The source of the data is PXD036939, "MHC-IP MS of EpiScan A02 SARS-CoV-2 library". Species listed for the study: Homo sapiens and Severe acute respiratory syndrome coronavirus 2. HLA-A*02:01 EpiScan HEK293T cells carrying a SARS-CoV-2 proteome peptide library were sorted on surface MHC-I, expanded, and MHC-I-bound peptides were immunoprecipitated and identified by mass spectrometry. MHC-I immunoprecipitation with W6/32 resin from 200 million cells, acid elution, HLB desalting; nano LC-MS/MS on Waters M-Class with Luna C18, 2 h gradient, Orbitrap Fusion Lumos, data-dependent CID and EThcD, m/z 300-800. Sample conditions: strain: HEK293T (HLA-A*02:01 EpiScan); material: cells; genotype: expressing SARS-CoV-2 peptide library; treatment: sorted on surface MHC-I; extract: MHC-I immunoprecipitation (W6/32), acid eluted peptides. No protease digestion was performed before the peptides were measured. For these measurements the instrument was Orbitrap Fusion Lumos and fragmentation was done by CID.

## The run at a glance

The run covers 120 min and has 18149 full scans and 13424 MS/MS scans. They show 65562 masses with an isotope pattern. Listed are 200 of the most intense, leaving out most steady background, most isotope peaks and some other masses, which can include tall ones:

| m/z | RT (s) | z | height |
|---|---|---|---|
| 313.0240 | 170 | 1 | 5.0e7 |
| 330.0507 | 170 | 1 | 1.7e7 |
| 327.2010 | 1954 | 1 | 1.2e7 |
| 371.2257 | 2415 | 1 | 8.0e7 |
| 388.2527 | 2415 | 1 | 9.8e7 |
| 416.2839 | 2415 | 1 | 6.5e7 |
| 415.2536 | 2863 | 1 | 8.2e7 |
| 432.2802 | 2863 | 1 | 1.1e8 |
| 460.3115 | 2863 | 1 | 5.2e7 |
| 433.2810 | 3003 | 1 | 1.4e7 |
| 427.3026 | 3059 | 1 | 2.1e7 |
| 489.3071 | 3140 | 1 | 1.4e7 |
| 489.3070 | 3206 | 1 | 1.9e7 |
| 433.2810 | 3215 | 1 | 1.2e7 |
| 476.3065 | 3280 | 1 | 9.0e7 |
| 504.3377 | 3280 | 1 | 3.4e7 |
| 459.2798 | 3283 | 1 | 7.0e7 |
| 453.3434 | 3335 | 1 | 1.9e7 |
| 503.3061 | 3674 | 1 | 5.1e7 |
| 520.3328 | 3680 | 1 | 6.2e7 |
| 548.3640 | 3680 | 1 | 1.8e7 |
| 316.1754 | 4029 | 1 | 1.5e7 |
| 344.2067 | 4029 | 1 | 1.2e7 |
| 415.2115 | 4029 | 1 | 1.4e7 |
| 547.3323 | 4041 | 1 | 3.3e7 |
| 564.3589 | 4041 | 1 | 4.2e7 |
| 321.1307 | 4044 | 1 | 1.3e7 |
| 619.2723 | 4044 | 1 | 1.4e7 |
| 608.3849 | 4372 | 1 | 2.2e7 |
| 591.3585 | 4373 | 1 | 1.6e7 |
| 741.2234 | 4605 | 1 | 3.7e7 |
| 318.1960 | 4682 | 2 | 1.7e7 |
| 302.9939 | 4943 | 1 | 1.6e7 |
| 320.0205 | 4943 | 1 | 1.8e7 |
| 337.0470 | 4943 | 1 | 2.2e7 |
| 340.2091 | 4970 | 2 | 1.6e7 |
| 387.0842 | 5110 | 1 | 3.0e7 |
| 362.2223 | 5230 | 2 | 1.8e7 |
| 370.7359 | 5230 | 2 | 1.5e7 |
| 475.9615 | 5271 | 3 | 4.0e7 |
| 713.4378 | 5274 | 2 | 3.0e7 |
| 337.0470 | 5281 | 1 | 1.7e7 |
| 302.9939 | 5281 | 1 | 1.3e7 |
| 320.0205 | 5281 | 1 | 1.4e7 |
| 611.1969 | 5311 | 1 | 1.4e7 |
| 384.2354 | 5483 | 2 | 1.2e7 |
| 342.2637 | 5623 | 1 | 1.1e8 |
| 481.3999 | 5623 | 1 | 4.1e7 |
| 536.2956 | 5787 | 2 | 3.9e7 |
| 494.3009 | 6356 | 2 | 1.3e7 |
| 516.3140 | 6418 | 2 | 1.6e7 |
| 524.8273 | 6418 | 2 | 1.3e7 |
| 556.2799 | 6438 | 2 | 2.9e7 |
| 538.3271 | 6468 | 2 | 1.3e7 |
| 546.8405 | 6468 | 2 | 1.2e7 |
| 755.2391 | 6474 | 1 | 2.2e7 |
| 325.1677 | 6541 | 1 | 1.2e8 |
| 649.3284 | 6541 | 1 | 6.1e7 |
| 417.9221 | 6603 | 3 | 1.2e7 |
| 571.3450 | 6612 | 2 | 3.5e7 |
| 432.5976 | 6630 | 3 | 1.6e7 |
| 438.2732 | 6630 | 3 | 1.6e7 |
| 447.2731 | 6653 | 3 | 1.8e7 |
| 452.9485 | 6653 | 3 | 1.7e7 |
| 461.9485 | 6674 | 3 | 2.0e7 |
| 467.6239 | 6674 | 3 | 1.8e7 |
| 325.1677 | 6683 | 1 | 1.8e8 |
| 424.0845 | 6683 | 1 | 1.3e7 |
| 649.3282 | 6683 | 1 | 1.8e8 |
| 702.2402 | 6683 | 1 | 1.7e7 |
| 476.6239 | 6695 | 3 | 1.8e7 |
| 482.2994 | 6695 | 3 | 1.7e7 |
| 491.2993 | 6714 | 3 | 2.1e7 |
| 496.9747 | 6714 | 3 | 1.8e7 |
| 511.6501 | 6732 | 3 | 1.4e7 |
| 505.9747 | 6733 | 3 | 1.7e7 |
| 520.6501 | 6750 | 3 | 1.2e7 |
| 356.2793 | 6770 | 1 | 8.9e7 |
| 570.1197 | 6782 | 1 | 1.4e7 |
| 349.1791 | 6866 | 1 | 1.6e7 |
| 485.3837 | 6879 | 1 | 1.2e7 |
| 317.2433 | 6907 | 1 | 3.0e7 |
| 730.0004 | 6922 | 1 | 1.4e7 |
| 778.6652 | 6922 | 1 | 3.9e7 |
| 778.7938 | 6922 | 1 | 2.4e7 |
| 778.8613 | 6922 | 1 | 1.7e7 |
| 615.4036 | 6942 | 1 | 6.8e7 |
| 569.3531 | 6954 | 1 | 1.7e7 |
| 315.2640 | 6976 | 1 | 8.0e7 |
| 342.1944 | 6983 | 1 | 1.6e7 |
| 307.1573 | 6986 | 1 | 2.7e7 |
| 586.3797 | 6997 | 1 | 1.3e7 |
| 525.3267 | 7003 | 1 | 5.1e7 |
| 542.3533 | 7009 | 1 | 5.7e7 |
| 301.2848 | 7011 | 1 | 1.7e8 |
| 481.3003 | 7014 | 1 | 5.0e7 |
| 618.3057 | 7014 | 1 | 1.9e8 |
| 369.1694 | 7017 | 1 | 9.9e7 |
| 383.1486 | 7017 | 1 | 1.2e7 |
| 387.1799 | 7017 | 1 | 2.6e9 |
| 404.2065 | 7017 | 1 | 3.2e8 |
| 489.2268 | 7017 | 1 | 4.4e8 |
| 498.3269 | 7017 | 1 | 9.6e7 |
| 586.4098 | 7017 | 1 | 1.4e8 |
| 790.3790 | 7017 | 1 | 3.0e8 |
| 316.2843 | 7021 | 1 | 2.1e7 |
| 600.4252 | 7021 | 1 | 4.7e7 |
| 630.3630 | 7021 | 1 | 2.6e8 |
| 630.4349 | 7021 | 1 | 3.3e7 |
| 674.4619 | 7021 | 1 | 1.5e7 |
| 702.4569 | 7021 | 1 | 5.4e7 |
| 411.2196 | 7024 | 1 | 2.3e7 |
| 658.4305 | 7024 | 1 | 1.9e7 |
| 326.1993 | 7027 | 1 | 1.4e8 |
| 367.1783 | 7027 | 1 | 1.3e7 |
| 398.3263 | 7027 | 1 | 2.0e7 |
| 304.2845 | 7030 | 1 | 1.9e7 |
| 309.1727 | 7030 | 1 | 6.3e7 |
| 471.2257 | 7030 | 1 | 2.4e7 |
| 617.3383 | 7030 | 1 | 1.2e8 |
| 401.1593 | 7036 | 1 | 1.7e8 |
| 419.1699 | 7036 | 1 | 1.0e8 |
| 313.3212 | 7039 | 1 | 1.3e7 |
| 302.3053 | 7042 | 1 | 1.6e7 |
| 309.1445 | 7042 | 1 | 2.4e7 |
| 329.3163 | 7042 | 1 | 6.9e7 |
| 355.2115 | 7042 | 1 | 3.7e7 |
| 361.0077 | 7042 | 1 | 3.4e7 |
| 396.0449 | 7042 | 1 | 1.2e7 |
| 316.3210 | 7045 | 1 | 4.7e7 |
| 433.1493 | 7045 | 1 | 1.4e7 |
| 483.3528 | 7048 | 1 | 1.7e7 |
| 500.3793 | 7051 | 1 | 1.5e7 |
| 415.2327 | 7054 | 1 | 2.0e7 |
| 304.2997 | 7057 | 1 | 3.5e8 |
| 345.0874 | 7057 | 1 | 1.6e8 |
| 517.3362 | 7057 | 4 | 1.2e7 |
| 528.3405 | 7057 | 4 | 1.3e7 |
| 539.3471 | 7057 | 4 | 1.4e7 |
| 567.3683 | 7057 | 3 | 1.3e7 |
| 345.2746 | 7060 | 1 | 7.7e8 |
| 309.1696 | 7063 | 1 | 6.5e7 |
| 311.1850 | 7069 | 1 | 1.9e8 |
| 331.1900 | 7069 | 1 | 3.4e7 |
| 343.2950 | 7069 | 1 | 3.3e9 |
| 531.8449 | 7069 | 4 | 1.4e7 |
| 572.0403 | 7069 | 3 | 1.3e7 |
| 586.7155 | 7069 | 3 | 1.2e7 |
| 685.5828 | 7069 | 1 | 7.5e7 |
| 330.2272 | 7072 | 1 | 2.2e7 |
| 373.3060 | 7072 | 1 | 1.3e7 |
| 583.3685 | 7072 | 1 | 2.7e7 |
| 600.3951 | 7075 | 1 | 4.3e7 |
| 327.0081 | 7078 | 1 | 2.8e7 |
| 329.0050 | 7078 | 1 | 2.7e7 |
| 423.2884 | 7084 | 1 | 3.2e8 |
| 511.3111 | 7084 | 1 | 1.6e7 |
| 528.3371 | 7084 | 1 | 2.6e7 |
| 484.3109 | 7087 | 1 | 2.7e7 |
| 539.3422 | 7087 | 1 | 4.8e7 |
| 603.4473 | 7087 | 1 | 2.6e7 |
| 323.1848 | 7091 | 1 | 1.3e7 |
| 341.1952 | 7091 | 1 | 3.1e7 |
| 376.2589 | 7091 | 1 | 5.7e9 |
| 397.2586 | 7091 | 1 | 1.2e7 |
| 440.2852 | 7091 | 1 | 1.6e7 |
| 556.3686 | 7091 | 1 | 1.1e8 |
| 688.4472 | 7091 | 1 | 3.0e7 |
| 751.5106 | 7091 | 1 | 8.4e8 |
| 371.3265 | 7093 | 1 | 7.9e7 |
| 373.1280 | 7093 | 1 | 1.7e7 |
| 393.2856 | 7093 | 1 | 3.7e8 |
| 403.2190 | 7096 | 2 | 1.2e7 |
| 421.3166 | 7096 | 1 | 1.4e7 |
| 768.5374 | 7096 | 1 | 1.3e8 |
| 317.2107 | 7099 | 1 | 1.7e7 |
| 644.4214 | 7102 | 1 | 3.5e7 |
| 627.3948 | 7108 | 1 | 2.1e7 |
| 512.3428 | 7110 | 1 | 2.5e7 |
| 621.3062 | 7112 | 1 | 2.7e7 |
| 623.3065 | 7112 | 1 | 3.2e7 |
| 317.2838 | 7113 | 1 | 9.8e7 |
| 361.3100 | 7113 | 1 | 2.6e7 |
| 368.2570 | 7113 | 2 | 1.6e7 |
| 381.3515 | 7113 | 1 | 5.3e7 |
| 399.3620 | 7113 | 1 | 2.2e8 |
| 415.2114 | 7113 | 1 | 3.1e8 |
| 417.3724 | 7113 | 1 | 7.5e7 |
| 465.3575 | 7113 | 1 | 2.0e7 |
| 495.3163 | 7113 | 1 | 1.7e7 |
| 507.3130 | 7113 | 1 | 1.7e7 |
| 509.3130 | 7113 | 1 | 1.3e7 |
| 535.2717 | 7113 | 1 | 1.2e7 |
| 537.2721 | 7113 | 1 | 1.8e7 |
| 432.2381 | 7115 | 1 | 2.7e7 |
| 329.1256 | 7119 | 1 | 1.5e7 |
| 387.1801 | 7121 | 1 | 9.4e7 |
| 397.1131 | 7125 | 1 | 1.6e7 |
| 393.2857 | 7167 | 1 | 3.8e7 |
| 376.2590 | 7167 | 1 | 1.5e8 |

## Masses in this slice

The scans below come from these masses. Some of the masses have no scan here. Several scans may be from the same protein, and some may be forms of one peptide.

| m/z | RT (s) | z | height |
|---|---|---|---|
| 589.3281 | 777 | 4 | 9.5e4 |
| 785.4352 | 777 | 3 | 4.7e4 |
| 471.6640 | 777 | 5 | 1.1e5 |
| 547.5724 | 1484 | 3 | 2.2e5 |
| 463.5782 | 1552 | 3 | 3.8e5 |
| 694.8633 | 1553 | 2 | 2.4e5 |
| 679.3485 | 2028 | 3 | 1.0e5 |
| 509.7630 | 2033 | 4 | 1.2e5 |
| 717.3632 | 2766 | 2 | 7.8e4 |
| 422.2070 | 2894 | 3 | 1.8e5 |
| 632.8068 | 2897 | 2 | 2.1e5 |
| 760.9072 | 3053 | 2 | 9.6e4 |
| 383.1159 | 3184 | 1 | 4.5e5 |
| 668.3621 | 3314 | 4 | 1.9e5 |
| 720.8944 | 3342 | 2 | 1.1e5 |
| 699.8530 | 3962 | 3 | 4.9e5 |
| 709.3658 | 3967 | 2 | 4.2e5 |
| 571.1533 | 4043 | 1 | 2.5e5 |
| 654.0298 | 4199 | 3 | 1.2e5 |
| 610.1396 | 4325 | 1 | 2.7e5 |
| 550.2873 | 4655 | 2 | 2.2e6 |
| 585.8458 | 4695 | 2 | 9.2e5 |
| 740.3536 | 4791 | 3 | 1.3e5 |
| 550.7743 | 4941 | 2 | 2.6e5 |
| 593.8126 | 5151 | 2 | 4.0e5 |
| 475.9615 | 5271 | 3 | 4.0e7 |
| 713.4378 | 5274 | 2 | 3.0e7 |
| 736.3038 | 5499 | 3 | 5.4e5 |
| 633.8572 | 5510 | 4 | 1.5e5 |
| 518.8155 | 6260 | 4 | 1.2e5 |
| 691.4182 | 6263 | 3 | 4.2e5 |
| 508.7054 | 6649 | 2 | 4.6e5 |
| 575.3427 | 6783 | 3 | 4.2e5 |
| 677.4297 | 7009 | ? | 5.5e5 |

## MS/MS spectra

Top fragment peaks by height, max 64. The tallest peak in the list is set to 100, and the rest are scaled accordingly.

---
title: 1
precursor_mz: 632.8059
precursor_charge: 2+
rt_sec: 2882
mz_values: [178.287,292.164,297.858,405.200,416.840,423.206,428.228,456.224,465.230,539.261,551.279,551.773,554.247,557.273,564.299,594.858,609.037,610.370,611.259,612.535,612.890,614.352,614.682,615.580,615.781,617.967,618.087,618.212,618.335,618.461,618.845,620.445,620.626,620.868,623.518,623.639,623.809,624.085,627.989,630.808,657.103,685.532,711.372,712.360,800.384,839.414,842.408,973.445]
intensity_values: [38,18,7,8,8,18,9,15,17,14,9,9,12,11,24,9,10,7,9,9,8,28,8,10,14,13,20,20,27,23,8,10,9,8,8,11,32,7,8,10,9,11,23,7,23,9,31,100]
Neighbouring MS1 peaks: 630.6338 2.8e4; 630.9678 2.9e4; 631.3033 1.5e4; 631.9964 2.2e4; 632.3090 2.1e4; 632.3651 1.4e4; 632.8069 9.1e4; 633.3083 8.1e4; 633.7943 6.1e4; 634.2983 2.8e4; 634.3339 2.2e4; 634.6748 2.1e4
Matched peaks:
465.230	y5
564.299	y6 +V
711.372	y7 +F
842.408	y8 +M
973.445	y9 +M
551.279	y10²⁺ +K
292.164	b2 +YK
423.206	b3 +M
554.247	b4 +M
800.384	b6 +FV
551.773	b9²⁺ +KSS
Ranked matches:
  YKMMFVKSSGS | 99%

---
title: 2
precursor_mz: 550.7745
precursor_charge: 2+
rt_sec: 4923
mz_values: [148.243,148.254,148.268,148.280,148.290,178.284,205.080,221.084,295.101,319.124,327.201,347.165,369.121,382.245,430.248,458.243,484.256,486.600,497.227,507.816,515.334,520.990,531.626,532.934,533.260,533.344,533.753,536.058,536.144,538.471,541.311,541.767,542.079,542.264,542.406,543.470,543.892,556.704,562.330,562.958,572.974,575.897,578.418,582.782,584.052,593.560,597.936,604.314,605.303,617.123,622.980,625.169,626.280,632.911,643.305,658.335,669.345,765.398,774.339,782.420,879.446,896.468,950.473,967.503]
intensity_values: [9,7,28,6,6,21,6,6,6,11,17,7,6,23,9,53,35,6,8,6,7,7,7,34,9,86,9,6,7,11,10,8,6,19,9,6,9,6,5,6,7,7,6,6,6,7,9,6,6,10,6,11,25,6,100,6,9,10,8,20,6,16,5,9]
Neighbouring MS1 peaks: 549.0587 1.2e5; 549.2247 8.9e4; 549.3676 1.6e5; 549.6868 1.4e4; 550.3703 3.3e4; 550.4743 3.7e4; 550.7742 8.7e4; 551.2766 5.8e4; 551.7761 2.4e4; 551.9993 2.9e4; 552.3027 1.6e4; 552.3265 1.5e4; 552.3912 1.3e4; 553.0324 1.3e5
Matched peaks:
205.080	y2 +AD
319.124	y3 +N
643.305	y6 +PNL
774.339	y7 +M
327.201	b3 +VLN
458.243	b4 +M
669.345	b6 +PN
782.420	b7 +L
896.468	b8 +N
967.503	b9 +A
626.280	y6-NH3
765.398	b7-NH3
879.446	b8-NH3
950.473	b9-NH3
430.248	a4
541.767	p-H2O²⁺
542.264	p-NH3²⁺
Ranked matches:
  VLNMPNLNAD | 99%

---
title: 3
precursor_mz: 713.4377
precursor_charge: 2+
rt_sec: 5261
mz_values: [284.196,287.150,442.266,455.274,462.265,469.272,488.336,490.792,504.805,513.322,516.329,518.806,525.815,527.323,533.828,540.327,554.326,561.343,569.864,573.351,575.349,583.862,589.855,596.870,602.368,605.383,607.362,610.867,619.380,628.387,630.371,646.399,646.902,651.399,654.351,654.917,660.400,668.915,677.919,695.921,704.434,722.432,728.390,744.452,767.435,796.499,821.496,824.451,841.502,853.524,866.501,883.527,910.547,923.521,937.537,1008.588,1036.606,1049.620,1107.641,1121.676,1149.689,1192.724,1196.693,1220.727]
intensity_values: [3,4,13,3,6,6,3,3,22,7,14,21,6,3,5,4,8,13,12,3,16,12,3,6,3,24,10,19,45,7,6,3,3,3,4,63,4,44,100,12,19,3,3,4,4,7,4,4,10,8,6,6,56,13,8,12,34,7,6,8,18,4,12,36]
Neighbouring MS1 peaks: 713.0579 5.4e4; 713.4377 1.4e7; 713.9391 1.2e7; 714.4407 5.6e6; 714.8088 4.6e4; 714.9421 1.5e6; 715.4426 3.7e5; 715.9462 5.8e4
Matched peaks:
796.499	y8
853.524	y9 +G
910.547	y10 +G
533.828	y11²⁺ +R
607.362	y12²⁺ +F
516.329	b4
573.351	b5 +G
630.371	b6 +G
883.527	b8 +PR
442.266	b8²⁺
527.323	b10²⁺ +GL
583.862	b11²⁺ +L
619.380	b12²⁺ +A
668.915	b13²⁺ +V
1049.620	y11-NH3
1196.693	y12-NH3
866.501	b8-NH3
923.521	b9-NH3
462.265	b9-NH3²⁺
1036.606	b10-NH3
518.806	b10-NH3²⁺
1149.689	b11-NH3
575.349	b11-NH3²⁺
1220.727	b12-NH3
610.867	b12-NH3²⁺
660.400	b13-NH3²⁺
488.336	a4
704.434	p-H2O²⁺
284.196	int GLL
Ranked matches:
  VLFRGGPRGLLAVA | 99%

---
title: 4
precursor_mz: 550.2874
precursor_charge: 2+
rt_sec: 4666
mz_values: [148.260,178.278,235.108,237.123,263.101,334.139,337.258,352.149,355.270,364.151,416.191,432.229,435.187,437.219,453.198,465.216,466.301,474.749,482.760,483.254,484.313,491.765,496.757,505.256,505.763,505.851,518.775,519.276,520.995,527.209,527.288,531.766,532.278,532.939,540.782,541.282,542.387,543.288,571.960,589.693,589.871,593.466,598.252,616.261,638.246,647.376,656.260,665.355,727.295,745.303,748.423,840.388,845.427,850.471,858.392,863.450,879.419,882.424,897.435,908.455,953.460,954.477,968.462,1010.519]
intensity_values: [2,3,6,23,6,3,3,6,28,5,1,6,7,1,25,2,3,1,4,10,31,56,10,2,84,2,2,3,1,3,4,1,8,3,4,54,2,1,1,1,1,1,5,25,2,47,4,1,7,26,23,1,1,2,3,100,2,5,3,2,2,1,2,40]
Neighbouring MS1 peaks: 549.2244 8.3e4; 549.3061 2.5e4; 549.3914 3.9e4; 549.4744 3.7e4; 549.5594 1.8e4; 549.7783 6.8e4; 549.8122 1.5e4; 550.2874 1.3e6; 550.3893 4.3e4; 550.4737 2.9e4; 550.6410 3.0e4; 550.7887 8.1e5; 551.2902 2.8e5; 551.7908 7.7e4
Matched peaks:
237.123	y2 +FA
352.149	y3 +D
453.198	y4 +T
616.261	y5 +Y
745.303	y6 +E
858.392	y7 +I
355.270	b3 +KLI
484.313	b4 +E
647.376	b5 +Y
748.423	b6 +T
863.450	b7 +D
432.229	b7²⁺
1010.519	b8 +F
505.763	b8²⁺
334.139	y3-H2O
435.187	y4-H2O
598.252	y5-H2O
727.295	y6-H2O
953.460	y8-H2O
337.258	b3-H2O
466.301	b4-H2O
496.757	b8-H2O²⁺
541.282	p-H2O²⁺
235.108	int DF-CO
263.101	int DF
364.151	int TDF
527.209	int YTDF
Ranked matches:
  KLIEYTDFA | 98%

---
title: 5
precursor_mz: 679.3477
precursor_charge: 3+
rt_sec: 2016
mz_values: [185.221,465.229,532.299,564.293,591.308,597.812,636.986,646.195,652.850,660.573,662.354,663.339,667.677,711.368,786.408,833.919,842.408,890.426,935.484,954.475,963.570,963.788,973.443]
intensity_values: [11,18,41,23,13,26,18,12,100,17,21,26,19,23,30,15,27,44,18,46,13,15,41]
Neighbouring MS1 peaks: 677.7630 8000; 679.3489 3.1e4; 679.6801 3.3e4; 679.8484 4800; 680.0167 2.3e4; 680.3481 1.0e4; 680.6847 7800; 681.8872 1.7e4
Compared with scan 1, this peptide measures about 771.42 Da heavier. Recurring here: scan 1's y5, y6, y7, y8 and y9.
Matched peaks:
465.229	y5
564.293	y6 +V
711.368	y7 +F
842.408	y8 +M
973.443	y9 +M
890.426	y16²⁺
954.475	y17²⁺ +K
935.484	b8
532.299	b9²⁺ +K
597.812	b10²⁺ +M
663.339	b11²⁺ +M
786.408	b13²⁺ +FV
Ranked matches:
  KKDAKSNYKMMFVKSSGS | 90%

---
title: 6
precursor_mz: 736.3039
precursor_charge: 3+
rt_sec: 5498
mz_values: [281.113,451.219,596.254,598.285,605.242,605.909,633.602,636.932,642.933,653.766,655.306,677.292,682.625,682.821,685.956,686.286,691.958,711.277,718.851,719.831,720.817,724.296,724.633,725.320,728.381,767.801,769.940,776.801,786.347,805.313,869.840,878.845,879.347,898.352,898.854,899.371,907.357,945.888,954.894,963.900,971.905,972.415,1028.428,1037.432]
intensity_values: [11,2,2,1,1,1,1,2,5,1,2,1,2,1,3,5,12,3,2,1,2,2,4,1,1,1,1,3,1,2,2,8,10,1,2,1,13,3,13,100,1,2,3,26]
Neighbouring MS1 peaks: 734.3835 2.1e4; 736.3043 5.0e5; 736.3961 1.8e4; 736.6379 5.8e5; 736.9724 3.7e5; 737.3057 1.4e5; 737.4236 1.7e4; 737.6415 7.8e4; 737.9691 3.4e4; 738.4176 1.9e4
Matched peaks:
281.113	y2 +FD
451.219	y4 +GL
598.285	y5 +F
655.306	y6 +G
786.347	y7 +M
596.254	b10²⁺
653.766	b11²⁺ +D
711.277	b12²⁺ +D
776.801	b13²⁺ +M
805.313	b14²⁺ +G
878.845	b15²⁺ +F
907.357	b16²⁺ +G
963.900	b17²⁺ +L
1037.432	b18²⁺ +F
972.415	b8-NH3
767.801	b13-H2O²⁺
869.840	b15-H2O²⁺
898.352	b16-H2O²⁺
954.894	b17-H2O²⁺
1028.428	b18-H2O²⁺
879.347	b15²⁺ 13C
898.854	b16-H2O²⁺ 13C
Ranked matches:
  EKKEESEESDDDMGFGLFD | 99%

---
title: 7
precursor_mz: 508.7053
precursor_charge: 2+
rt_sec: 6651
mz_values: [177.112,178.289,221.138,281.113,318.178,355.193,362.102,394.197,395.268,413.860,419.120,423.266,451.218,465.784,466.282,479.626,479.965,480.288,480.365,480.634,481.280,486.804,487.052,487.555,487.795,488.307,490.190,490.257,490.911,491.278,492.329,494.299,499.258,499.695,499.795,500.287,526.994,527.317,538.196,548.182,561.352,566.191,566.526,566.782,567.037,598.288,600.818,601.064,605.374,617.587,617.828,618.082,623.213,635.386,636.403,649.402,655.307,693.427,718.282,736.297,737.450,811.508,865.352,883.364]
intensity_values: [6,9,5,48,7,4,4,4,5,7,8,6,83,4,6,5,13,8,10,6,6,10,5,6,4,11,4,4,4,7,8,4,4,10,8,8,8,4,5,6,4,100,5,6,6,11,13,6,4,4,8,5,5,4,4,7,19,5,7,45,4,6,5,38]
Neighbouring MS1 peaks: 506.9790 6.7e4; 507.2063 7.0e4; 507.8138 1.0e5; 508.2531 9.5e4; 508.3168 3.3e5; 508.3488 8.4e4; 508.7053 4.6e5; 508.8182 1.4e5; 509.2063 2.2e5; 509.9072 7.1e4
Compared with scan 6, the neutral mass is about 1190.49 Da lighter. Shared peaks include that scan's y2, y4, y5 and y6.
Matched peaks:
281.113	y2 +FD
394.197	y3 +L
451.218	y4 +G
598.288	y5 +F
655.307	y6 +G
362.102	b3 +DDM
419.120	b4 +G
566.191	b5 +F
623.213	b6 +G
736.297	b7 +L
883.364	b8 +F
548.182	b5-H2O
718.282	b7-H2O
865.352	b8-H2O
538.196	a5
499.695	p-H2O²⁺
Ranked matches:
  DDMGFGLFD | 99%

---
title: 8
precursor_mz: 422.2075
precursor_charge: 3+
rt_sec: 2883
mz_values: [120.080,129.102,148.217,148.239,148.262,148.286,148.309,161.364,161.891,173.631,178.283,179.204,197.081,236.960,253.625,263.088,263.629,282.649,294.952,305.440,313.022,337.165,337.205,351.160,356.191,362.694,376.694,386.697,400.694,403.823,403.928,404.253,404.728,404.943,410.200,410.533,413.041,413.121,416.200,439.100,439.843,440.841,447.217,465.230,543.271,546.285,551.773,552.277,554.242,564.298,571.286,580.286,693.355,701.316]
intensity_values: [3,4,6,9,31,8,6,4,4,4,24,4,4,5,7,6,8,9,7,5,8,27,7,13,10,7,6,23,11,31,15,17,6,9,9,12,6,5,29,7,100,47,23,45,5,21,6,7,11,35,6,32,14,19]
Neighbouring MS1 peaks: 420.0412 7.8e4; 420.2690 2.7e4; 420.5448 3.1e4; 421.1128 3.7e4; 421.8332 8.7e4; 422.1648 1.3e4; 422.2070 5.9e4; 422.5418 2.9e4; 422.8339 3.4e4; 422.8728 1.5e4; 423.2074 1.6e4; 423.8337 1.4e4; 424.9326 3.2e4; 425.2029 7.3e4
The same neutral mass as scan 1, at another charge and at about the same time. Shared peaks include that scan's b4, b9²⁺, y5 and y6.
Matched peaks:
465.230	y5
564.298	y6 +V
282.649	y6²⁺
356.191	y7²⁺ +F
554.242	b4
701.316	b5 +F
351.160	b5²⁺
400.694	b6²⁺ +V
551.773	b9²⁺ +KSS
580.286	b10²⁺ +G
447.217	y5-H2O
546.285	y6-H2O
693.355	y7-H2O
571.286	b10-H2O²⁺
416.200	p-H2O³⁺
120.080	immonium F
552.277	b9²⁺ 13C
Ranked matches:
  YKMMFVKSSGS | 98%

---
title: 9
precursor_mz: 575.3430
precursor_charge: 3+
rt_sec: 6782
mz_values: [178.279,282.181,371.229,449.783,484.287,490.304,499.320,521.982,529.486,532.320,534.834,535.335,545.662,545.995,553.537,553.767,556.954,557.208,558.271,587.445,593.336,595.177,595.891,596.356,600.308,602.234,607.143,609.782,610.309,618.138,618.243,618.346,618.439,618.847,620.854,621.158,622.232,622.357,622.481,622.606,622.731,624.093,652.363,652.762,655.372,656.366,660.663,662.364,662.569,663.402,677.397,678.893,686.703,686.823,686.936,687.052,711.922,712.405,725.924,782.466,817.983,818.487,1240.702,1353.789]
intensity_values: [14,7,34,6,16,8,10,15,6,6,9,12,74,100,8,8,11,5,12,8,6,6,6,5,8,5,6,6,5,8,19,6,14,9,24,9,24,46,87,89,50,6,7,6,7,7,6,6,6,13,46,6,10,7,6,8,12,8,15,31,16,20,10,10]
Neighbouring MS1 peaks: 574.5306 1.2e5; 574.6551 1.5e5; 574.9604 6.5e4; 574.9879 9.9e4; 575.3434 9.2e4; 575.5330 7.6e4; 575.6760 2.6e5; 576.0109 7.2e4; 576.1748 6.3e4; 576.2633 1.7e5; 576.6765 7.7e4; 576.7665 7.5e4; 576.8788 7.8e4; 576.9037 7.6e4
Matched peaks:
371.229	y4
656.366	y7 +DGL
449.783	b8²⁺
499.320	b9²⁺ +V
534.834	b10²⁺ +A
1240.702	b12 +DG
620.854	b12²⁺
1353.789	b13 +L
677.397	b13²⁺
725.924	b14²⁺ +P
782.466	b15²⁺ +L
817.983	b16²⁺ +A
490.304	b9-H2O²⁺
282.181	int PLA
818.487	b16²⁺ 13C
Ranked matches:
  VLLTMIARVADGLPLAA | 99%

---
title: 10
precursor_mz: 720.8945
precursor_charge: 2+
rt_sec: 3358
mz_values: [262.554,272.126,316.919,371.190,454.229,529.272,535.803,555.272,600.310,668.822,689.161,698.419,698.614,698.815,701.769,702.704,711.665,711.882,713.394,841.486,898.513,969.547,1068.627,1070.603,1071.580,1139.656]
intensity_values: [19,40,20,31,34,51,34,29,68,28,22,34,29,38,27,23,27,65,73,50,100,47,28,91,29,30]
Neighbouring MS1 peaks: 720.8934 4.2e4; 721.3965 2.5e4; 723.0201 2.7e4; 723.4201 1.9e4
Matched peaks:
529.272	y5
713.394	y7 +LA
898.513	y9 +GK
969.547	y10 +A
1070.603	y11 +T
535.803	y11²⁺
272.126	b3 +(ac)-SAA
371.190	b4 +V
600.310	b7 +TAG
841.486	b9 +KL
1068.627	b11 +AR
1139.656	b12 +A
454.229	b5-H2O
711.882	p-H2O²⁺
Ranked matches:
  (ac)-SAAVTAGKLARAPAD | 99%

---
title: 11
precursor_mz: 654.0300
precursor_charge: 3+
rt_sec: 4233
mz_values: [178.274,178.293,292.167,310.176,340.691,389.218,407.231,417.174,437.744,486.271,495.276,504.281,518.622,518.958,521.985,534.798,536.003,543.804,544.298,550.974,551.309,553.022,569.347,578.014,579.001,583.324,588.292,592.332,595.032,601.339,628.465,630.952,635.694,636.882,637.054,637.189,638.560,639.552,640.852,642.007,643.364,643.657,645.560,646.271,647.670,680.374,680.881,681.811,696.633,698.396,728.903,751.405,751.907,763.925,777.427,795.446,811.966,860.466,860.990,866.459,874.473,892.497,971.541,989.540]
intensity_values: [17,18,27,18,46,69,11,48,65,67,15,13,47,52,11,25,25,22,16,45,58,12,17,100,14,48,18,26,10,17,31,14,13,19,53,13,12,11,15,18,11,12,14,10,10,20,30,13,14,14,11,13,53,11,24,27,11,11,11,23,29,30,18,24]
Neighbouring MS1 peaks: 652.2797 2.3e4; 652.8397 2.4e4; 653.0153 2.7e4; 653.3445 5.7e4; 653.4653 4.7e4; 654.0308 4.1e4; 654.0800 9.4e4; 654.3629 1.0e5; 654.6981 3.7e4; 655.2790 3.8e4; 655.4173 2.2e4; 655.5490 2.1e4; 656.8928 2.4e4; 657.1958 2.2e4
Matched peaks:
310.176	y3 +PPP
407.231	y4 +P
504.281	y5 +P
601.339	y6 +P
698.396	y7 +P
795.446	y8 +P
892.497	y9 +P
989.540	y10 +P
292.167	b3 +PPP
389.218	b4 +P
486.271	b5 +P
583.324	b6 +P
680.374	b7 +P
777.427	b8 +P
874.473	b9 +P
971.541	b10 +P
Ranked matches:
  PPPPPPPPPPPPPPPPPPPP | 99%

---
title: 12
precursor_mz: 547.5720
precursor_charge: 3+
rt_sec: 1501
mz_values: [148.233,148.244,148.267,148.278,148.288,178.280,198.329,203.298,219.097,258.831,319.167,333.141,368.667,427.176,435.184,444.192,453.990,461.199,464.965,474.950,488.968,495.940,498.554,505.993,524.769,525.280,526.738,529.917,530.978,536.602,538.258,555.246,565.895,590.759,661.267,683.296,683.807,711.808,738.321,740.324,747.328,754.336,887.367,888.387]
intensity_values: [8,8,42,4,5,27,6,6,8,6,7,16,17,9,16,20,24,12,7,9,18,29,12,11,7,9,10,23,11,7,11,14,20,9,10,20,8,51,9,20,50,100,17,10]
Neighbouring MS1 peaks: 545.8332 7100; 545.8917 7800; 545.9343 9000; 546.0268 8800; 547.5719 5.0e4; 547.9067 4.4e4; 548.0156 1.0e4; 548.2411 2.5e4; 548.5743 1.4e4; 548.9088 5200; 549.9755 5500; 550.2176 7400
Matched peaks:
219.097	y2 +AE
333.141	y4 +GG
461.199	y5 +Q
661.267	y7 +AE
887.367	y9 +PE
683.296	b7
754.336	b8 +A
Ranked matches:
  PPAENSSAPEAEQGGAE | 90%

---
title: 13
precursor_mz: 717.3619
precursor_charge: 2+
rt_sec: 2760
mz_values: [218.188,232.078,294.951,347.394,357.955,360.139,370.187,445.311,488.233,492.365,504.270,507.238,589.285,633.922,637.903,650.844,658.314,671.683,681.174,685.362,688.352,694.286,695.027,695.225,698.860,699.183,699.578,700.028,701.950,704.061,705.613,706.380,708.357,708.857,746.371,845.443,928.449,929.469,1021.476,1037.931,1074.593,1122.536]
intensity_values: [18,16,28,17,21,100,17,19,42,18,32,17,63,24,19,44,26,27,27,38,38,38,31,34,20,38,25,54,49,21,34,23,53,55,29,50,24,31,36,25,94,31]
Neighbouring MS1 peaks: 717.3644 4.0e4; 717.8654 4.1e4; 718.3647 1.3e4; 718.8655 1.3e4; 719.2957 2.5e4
Matched peaks:
360.139	y3 +PED
488.233	y4 +K
589.285	y5 +T
688.352	y6 +V
1021.476	y9 +SM(ox)V
1122.536	y10 +T
746.371	b7
845.443	b8 +V
1074.593	b10 +TK
650.844	b12²⁺ +PE
658.314	y12-NH3²⁺
685.362	p-CH4SO²⁺
708.357	p-H2O²⁺
708.857	p-NH3²⁺
Ranked matches:
  TPLTSM(ox)VVTKPED | 99%

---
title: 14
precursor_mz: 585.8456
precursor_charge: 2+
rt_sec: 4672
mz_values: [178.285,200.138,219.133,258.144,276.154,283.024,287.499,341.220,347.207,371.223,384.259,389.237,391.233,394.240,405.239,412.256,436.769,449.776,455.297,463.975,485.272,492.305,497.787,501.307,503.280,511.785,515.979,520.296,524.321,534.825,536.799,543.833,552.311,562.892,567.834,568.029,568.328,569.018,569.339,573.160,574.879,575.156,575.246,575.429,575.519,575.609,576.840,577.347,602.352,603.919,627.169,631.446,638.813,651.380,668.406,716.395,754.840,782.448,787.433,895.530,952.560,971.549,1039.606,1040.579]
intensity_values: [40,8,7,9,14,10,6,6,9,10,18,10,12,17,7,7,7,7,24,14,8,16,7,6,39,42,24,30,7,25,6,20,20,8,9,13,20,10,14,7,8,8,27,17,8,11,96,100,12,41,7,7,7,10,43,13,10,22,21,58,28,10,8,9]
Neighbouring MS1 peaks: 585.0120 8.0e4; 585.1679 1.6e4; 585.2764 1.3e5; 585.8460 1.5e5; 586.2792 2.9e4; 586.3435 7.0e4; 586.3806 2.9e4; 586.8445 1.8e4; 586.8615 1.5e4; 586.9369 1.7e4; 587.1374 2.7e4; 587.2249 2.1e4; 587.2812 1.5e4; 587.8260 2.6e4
Matched peaks:
219.133	y2 +SL
276.154	y3 +G
389.237	y4 +I
503.280	y5 +N
602.352	y6 +V
716.395	y7 +N
787.433	y8 +A
971.549	y10 +AL
200.138	b2 +AK
384.259	b4 +AL
455.297	b5 +A
569.339	b6 +N
668.406	b7 +V
782.448	b8 +N
895.530	b9 +I
952.560	b10 +G
520.296	b11²⁺ +S
258.144	y3-H2O
371.223	y4-H2O
485.272	y5-H2O
552.311	b6-NH3
651.380	b7-NH3
511.785	b11-NH3²⁺
576.840	p-H2O²⁺
577.347	p-H2O²⁺ 13C
Ranked matches:
  AKALANVNIGSL | 99%

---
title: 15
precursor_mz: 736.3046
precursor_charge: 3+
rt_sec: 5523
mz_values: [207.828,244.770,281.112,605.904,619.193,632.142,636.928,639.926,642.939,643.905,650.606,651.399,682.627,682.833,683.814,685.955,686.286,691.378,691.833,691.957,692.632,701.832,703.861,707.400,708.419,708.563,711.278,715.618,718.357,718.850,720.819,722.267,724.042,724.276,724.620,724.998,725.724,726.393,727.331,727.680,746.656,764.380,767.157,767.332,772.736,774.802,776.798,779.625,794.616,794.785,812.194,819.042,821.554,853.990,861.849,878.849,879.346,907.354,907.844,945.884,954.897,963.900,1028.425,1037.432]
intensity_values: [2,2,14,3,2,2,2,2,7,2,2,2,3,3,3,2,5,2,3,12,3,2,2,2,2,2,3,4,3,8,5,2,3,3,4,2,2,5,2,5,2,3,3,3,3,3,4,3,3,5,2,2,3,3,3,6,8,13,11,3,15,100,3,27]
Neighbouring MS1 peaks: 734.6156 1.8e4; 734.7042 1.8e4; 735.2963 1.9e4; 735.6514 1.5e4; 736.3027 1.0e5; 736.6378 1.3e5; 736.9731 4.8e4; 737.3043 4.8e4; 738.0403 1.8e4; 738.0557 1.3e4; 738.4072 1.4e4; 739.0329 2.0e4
Same precursor as scan 6 and at about the same time. Recurring here: that scan's b12²⁺, b13²⁺, b15²⁺, b16²⁺, b17²⁺, b18²⁺ and y2.
Matched peaks:
281.112	y2 +FD
711.278	b12²⁺
776.798	b13²⁺ +M
878.849	b15²⁺ +GF
907.354	b16²⁺ +G
963.900	b17²⁺ +L
1037.432	b18²⁺ +F
954.897	b17-H2O²⁺
1028.425	b18-H2O²⁺
879.346	b15²⁺ 13C
Ranked matches:
  EKKEESEESDDDMGFGLFD | 90%

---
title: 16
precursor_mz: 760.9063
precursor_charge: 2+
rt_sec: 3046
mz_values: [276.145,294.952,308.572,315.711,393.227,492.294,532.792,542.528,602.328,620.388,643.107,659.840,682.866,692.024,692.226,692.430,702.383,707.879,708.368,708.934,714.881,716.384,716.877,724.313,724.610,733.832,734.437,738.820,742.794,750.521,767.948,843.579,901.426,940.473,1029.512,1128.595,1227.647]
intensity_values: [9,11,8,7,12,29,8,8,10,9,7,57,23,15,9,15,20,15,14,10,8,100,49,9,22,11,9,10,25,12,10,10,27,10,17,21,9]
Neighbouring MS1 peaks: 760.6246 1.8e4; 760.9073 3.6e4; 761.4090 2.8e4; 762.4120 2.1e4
Matched peaks:
901.426	y9
1029.512	y10 +K
1128.595	y11 +V
1227.647	y12 +V
682.866	y13²⁺ +H
393.227	b4
492.294	b5 +V
620.388	b6 +K
602.328	b12²⁺
659.840	b13²⁺ +D
716.384	b14²⁺ +I
276.145	b3-H2O
707.879	b14-NH3²⁺
Ranked matches:
  GVHVVKPGDTVNDIA | 99%

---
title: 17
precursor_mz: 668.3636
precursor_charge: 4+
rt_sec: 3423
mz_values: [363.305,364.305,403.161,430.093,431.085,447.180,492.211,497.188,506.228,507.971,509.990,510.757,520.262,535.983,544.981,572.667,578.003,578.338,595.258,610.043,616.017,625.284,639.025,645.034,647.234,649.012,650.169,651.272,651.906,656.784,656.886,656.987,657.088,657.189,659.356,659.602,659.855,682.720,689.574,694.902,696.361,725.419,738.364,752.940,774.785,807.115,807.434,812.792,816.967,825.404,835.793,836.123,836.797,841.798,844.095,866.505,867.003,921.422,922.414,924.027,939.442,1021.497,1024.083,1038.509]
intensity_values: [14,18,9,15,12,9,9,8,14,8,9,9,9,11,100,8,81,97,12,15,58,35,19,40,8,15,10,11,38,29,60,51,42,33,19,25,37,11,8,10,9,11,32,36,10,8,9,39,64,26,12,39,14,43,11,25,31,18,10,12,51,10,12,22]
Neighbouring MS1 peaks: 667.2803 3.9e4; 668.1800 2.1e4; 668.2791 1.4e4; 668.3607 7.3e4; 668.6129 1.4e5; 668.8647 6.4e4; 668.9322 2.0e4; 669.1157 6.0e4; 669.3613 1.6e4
Matched peaks:
497.188	y4
625.284	y5 +K
738.364	y6 +I
825.404	y7 +S
939.442	y8 +N
1038.509	y9 +V
752.940	b14²⁺
816.967	b15²⁺ +Q
544.981	b15³⁺
866.505	b16²⁺ +V
578.003	b16³⁺
616.017	b17³⁺ +N
645.034	b18³⁺ +S
682.720	b19³⁺ +I
725.419	b20³⁺ +K
812.792	b22³⁺ +FD
841.798	b23³⁺ +S
921.422	y8-H2O
922.414	y8-NH3
510.757	y9-H2O²⁺
578.338	b16³⁺ 13C
867.003	b16²⁺ 13C
Ranked matches:
  KKKRGSYRGGSISVQVNSIKFDSE | 90%

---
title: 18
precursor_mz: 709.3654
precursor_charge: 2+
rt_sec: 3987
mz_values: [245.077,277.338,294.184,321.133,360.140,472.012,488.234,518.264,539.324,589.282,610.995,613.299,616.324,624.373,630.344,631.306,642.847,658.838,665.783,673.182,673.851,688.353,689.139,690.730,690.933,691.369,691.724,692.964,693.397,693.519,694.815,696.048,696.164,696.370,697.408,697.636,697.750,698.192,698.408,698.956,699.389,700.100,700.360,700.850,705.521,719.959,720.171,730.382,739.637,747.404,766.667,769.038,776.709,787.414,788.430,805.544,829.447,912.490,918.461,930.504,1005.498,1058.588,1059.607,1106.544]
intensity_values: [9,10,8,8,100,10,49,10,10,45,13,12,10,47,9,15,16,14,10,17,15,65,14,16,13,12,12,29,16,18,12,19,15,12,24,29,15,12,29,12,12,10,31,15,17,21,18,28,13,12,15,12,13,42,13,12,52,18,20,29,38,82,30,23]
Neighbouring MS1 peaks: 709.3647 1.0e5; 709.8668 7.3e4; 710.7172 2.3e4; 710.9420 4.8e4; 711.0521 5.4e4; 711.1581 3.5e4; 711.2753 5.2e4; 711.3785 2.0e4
Against scan 13, this peptide measures about 15.99 Da lighter. Shared peaks include scan 13's y3, y4, y5 and y6. Shifted by that mass, divided by the ion's charge: scan 13's b7 to 730.382, b8 to 829.447, b10 to 1058.588, b12²⁺ to 642.847, y9 to 1005.498.
Matched peaks:
360.140	y3 +PED
488.234	y4 +K
589.282	y5 +T
688.353	y6 +V
787.414	y7 +V
918.461	y8 +M
1005.498	y9 +S
1106.544	y10 +T
658.838	y12²⁺ +PL
631.306	b6
730.382	b7 +V
829.447	b8 +V
930.504	b9 +T
1058.588	b10 +K
642.847	b12²⁺ +PE
245.077	y2-H2O
294.184	b3-H2O
613.299	b6-H2O
912.490	b9-H2O
700.360	p-H2O²⁺
700.850	p-NH3²⁺
Ranked matches:
  TPLTSMVVTKPED | 99%

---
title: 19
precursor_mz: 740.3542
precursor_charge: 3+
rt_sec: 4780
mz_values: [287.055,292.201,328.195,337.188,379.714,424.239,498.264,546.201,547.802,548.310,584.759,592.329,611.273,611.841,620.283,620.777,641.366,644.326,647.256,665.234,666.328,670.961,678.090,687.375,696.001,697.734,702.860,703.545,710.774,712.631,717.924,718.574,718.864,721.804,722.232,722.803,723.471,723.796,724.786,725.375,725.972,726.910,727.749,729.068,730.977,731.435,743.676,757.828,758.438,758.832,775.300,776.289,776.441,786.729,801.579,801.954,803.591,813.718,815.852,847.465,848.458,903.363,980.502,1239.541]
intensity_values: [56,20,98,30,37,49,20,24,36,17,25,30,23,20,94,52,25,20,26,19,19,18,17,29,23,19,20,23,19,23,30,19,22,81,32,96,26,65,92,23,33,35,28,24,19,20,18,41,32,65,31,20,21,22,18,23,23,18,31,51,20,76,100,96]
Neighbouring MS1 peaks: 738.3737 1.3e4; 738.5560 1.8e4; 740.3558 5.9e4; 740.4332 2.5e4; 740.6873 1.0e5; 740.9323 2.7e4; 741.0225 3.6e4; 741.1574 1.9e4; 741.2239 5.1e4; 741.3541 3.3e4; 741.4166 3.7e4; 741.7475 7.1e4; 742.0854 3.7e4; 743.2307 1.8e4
Matched peaks:
644.326	y7
980.502	y11
546.201	b5
647.256	b6 +T
775.300	b7 +Q
903.363	b8 +Q
1239.541	b12
Ranked matches:
  (ac)-SSEAETQQPPAAPPAAPALSAAD | 90%

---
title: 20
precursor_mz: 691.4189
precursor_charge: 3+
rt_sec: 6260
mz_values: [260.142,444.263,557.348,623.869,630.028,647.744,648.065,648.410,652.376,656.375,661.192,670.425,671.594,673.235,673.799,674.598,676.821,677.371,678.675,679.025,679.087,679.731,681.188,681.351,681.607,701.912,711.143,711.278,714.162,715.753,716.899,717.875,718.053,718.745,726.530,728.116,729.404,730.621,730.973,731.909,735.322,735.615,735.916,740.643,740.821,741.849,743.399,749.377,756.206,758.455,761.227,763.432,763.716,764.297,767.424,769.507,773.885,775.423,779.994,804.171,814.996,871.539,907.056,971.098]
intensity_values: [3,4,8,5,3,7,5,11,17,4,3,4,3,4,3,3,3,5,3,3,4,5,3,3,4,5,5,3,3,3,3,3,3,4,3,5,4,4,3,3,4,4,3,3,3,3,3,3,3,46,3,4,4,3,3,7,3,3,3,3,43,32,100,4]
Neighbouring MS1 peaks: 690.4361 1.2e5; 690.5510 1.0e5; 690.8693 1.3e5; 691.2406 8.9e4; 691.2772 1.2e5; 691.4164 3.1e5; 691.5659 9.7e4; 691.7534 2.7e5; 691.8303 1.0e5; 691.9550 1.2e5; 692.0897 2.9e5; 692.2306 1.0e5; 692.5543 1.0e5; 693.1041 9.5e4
Matched peaks:
623.869	y11²⁺
652.376	y12²⁺ +G
701.912	y13²⁺ +V
758.455	y14²⁺ +L
814.996	y15²⁺ +I
871.539	y16²⁺ +L
907.056	y17²⁺ +A
971.098	y18²⁺ +K
260.142	b2 +MK
444.263	b4 +AL
557.348	b5 +I
769.507	b7 +LV
Ranked matches:
  MKALILVGGYGTRLRPLTL | 90%

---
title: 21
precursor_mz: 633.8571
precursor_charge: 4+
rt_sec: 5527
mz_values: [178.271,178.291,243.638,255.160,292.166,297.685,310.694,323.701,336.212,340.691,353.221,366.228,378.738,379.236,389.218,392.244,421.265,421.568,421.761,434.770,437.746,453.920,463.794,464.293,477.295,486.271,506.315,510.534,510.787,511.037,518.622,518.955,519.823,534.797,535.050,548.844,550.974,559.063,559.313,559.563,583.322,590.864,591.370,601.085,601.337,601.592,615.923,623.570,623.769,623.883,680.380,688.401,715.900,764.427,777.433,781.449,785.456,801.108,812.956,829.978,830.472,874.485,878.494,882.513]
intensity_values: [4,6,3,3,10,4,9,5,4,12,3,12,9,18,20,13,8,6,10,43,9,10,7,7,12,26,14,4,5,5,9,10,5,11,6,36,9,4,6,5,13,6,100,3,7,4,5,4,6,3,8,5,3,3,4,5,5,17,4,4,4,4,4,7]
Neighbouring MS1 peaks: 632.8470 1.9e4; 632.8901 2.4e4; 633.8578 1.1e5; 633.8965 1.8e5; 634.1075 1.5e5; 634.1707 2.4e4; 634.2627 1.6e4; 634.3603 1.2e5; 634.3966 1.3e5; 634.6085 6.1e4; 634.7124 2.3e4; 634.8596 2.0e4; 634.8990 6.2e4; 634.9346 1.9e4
Matched peaks:
781.449	y14²⁺
829.978	y15²⁺ +P
878.494	y16²⁺ +P
292.166	b3 +PPP
389.218	b4 +P
486.271	b5 +P
583.322	b6 +P
680.380	b7 +P
777.433	b8 +P
874.485	b9 +P
Ranked matches:
  PPPPPPPPPPPPAPKM(ox)PPPEKTKK | 85%

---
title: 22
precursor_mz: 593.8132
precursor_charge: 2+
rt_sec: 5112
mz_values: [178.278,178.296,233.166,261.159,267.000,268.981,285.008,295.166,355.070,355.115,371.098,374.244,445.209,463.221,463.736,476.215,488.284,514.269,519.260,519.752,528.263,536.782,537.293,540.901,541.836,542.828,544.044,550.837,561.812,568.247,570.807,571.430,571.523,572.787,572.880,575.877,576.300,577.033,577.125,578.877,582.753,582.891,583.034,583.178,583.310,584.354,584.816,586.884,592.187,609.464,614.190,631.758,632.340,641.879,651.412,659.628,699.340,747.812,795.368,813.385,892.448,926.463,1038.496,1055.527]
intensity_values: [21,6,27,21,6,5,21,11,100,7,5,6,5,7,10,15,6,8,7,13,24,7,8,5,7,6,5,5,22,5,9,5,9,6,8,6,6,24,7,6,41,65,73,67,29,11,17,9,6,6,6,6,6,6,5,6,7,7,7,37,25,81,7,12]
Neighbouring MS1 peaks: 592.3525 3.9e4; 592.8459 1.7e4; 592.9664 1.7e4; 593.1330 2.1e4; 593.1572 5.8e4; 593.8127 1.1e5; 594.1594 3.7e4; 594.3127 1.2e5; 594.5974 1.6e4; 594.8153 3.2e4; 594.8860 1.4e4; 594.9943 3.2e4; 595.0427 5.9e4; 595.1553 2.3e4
Matched peaks:
295.166	y2 +YL
699.340	y5 +KEM(ox)
813.385	y6 +N
926.463	y7 +L
463.736	y7²⁺
261.159	b2 +FL
374.244	b3 +L
488.284	b4 +N
892.448	b7 +KEM(ox)
1055.527	b8 +Y
528.263	b8²⁺
795.368	y6-H2O
1038.496	b8-NH3
519.260	b8-H2O²⁺
519.752	b8-NH3²⁺
233.166	a2
561.812	p-CH4SO²⁺
584.816	p-H2O²⁺
568.247	int KEM(ox)Y
Ranked matches:
  FLLNKEM(ox)YL | 90%

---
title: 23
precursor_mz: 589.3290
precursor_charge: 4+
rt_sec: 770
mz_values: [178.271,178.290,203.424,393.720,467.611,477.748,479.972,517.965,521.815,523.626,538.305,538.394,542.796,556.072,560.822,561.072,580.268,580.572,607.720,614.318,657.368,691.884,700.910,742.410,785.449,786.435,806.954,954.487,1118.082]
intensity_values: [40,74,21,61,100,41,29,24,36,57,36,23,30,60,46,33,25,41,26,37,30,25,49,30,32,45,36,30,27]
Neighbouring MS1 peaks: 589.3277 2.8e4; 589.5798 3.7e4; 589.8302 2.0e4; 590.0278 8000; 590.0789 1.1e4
Matched peaks:
786.435	y7
393.720	y7²⁺
521.815	y9²⁺ +KK
700.910	y12²⁺ +TKE
467.611	y12³⁺
806.954	y14²⁺ +PD
538.305	y14³⁺
614.318	b6
742.410	b7 +K
954.487	b9 +PD
477.748	b9²⁺
523.626	b14³⁺
Ranked matches:
  AGEKVEKPDTKEKKPEAKKVD | 90%

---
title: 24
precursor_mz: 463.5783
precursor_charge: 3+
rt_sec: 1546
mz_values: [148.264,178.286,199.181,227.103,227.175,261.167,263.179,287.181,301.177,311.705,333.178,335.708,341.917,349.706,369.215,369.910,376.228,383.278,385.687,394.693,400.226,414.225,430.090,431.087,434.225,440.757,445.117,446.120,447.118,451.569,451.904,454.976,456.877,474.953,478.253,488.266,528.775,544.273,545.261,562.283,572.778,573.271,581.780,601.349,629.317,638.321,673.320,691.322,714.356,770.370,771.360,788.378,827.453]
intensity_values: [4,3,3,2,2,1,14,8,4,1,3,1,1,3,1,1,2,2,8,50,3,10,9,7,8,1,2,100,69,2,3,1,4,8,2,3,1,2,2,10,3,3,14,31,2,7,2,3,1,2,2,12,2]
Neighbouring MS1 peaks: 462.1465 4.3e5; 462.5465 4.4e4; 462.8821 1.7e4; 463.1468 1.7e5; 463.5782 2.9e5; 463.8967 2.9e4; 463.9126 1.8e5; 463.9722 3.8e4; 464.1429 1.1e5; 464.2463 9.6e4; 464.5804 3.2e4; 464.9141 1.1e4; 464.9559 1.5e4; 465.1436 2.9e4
Matched peaks:
333.178	y3 +GEK
434.225	y4 +T
562.283	y5 +Q
691.322	y6 +E
788.378	y7 +P
394.693	y7²⁺
581.780	y10²⁺ +RSM
638.321	y11²⁺ +I
227.175	b2 +II
383.278	b3 +R
601.349	b5 +SM
301.177	b5²⁺
349.706	b6²⁺ +P
827.453	b7 +E
414.225	b7²⁺
478.253	b8²⁺ +Q
528.775	b9²⁺ +T
544.273	y5-H2O
545.261	y5-NH3
673.320	y6-H2O
770.370	y7-H2O
771.360	y7-NH3
385.687	y7-H2O²⁺
572.778	y10-H2O²⁺
573.271	y10-NH3²⁺
629.317	y11-H2O²⁺
199.181	a2
227.103	int PE
488.266	int IRSM
Ranked matches:
  IIRSMPEQTGEK | 99%

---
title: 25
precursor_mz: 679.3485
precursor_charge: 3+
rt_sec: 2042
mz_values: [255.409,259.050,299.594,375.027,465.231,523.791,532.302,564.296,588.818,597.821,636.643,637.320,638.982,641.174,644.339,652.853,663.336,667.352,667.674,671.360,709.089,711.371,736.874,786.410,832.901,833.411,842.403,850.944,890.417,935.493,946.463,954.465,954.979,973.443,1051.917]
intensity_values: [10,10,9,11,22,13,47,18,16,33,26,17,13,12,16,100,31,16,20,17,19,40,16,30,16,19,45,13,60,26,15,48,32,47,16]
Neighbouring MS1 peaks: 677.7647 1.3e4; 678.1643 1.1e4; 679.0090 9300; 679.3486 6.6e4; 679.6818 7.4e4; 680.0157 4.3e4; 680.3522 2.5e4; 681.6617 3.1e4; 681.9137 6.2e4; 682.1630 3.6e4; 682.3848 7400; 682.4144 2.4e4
Same precursor as scan 5 and at about the same time. Recurring here: scan 5's b13²⁺, y5, y6, y7, y8, y9, y16²⁺ and y17²⁺.
Matched peaks:
465.231	y5
564.296	y6 +V
711.371	y7 +F
842.403	y8 +M
973.443	y9 +M
832.901	y15²⁺
890.417	y16²⁺ +D
954.465	y17²⁺ +K
935.493	b8
532.302	b9²⁺ +K
597.821	b10²⁺ +M
663.336	b11²⁺ +M
736.874	b12²⁺ +F
786.410	b13²⁺ +V
523.791	b9-NH3²⁺
588.818	b10-H2O²⁺
Ranked matches:
  KKDAKSNYKMMFVKSSGS | 99%

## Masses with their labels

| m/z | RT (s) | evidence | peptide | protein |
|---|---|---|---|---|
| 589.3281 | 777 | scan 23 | AGEKVEKPDTKEKKPEAKKVD | RPL6 |
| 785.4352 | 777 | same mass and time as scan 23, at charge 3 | AGEKVEKPDTKEKKPEAKKVD | RPL6 |
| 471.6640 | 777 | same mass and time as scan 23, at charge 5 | AGEKVEKPDTKEKKPEAKKVD | RPL6 |
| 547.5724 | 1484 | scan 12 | PPAENSSAPEAEQGGAE | YBX1 |
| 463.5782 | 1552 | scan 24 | IIRSMPEQTGEK | RPL30 |
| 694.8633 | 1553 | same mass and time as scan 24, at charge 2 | IIRSMPEQTGEK | RPL30 |
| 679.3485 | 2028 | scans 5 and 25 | KKDAKSNYKMMFVKSSGS | SMAP |
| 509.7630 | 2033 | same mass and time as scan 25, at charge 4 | KKDAKSNYKMMFVKSSGS | SMAP |
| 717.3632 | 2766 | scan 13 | TPLTSM(ox)VVTKPED | ITIH3 |
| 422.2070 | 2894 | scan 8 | YKMMFVKSSGS | SMAP |
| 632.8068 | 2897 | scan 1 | YKMMFVKSSGS | SMAP |
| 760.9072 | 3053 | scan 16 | GVHVVKPGDTVNDIA | spa of Staphylococcus aureus, a contaminant |
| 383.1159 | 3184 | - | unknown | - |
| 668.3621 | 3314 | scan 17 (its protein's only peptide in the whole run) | KKKRGSYRGGSISVQVNSIKFDSE | NOLC1 (rests on one peptide) |
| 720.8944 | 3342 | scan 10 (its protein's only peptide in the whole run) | (ac)-SAAVTAGKLARAPAD | PLK1 (rests on one peptide) |
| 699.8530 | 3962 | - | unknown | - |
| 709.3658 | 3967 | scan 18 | TPLTSMVVTKPED | ITIH3 |
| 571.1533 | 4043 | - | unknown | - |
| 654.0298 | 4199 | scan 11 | PPPPPPPPPPPPPPPPPPPP | ALG13 (or a close relative) |
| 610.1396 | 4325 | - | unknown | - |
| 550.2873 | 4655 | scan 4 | KLIEYTDFA | rep (or a close relative) |
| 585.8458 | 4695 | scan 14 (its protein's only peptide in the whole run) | AKALANVNIGSL | RPLP1 (rests on one peptide) |
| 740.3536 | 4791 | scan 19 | (ac)-SSEAETQQPPAAPPAAPALSAAD | YBX1 |
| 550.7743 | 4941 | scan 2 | VLNMPNLNAD | spa of Staphylococcus aureus, a contaminant |
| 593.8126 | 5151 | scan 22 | FLLNKEM(ox)YL | rep (or a close relative) |
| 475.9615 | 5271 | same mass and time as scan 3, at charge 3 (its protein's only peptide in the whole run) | VLFRGGPRGLLAVA | SSR1 (rests on one peptide) |
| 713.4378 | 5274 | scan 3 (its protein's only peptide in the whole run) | VLFRGGPRGLLAVA | SSR1 (rests on one peptide) |
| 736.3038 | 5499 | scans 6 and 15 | EKKEESEESDDDMGFGLFD | RPLP2 |
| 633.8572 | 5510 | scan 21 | PPPPPPPPPPPPAPKM(ox)PPPEKTKK | FNBP4 |
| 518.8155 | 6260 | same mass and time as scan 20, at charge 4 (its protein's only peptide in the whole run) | MKALILVGGYGTRLRPLTL | GMPPB (rests on one peptide) |
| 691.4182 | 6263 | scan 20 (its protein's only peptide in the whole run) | MKALILVGGYGTRLRPLTL | GMPPB (rests on one peptide) |
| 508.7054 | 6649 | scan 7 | DDMGFGLFD | RPLP2 (or a close relative) |
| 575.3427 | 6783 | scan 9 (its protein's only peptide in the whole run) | VLLTMIARVADGLPLAA | SEC22B (rests on one peptide) |
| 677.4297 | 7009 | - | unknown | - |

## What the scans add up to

- Scans 1, 5, 8 and 25: 2 peptides of Small acidic protein (SMAP, O00193). These scans cover residues 166-183 of its 183 residues.
- Scans 2 and 16: 2 peptides of Immunoglobulin G-binding protein A (spa, P38507, Staphylococcus aureus), a common contaminant. These scans cover residues 50-59 and 413-427 of its 508 residues.
- Scans 4 and 22: 2 peptides of Replicase polyprotein 1ab (rep, P0DTD1, Severe acute respiratory syndrome coronavirus 2). These scans cover residues 2901-2909 and 3183-3191 of its 7096 residues. Each could also come from a close relative.
- Scans 6, 7 and 15: 2 peptides of Large ribosomal subunit protein P2 (RPLP2, P05387). These scans cover residues 97-115 of its 115 residues. 1 of the peptides could also come from a close relative.
- Scans 12 and 19: 2 peptides of Y-box-binding protein 1 (YBX1, P67809). These scans cover residues 2-24 and 308-324 of its 324 residues.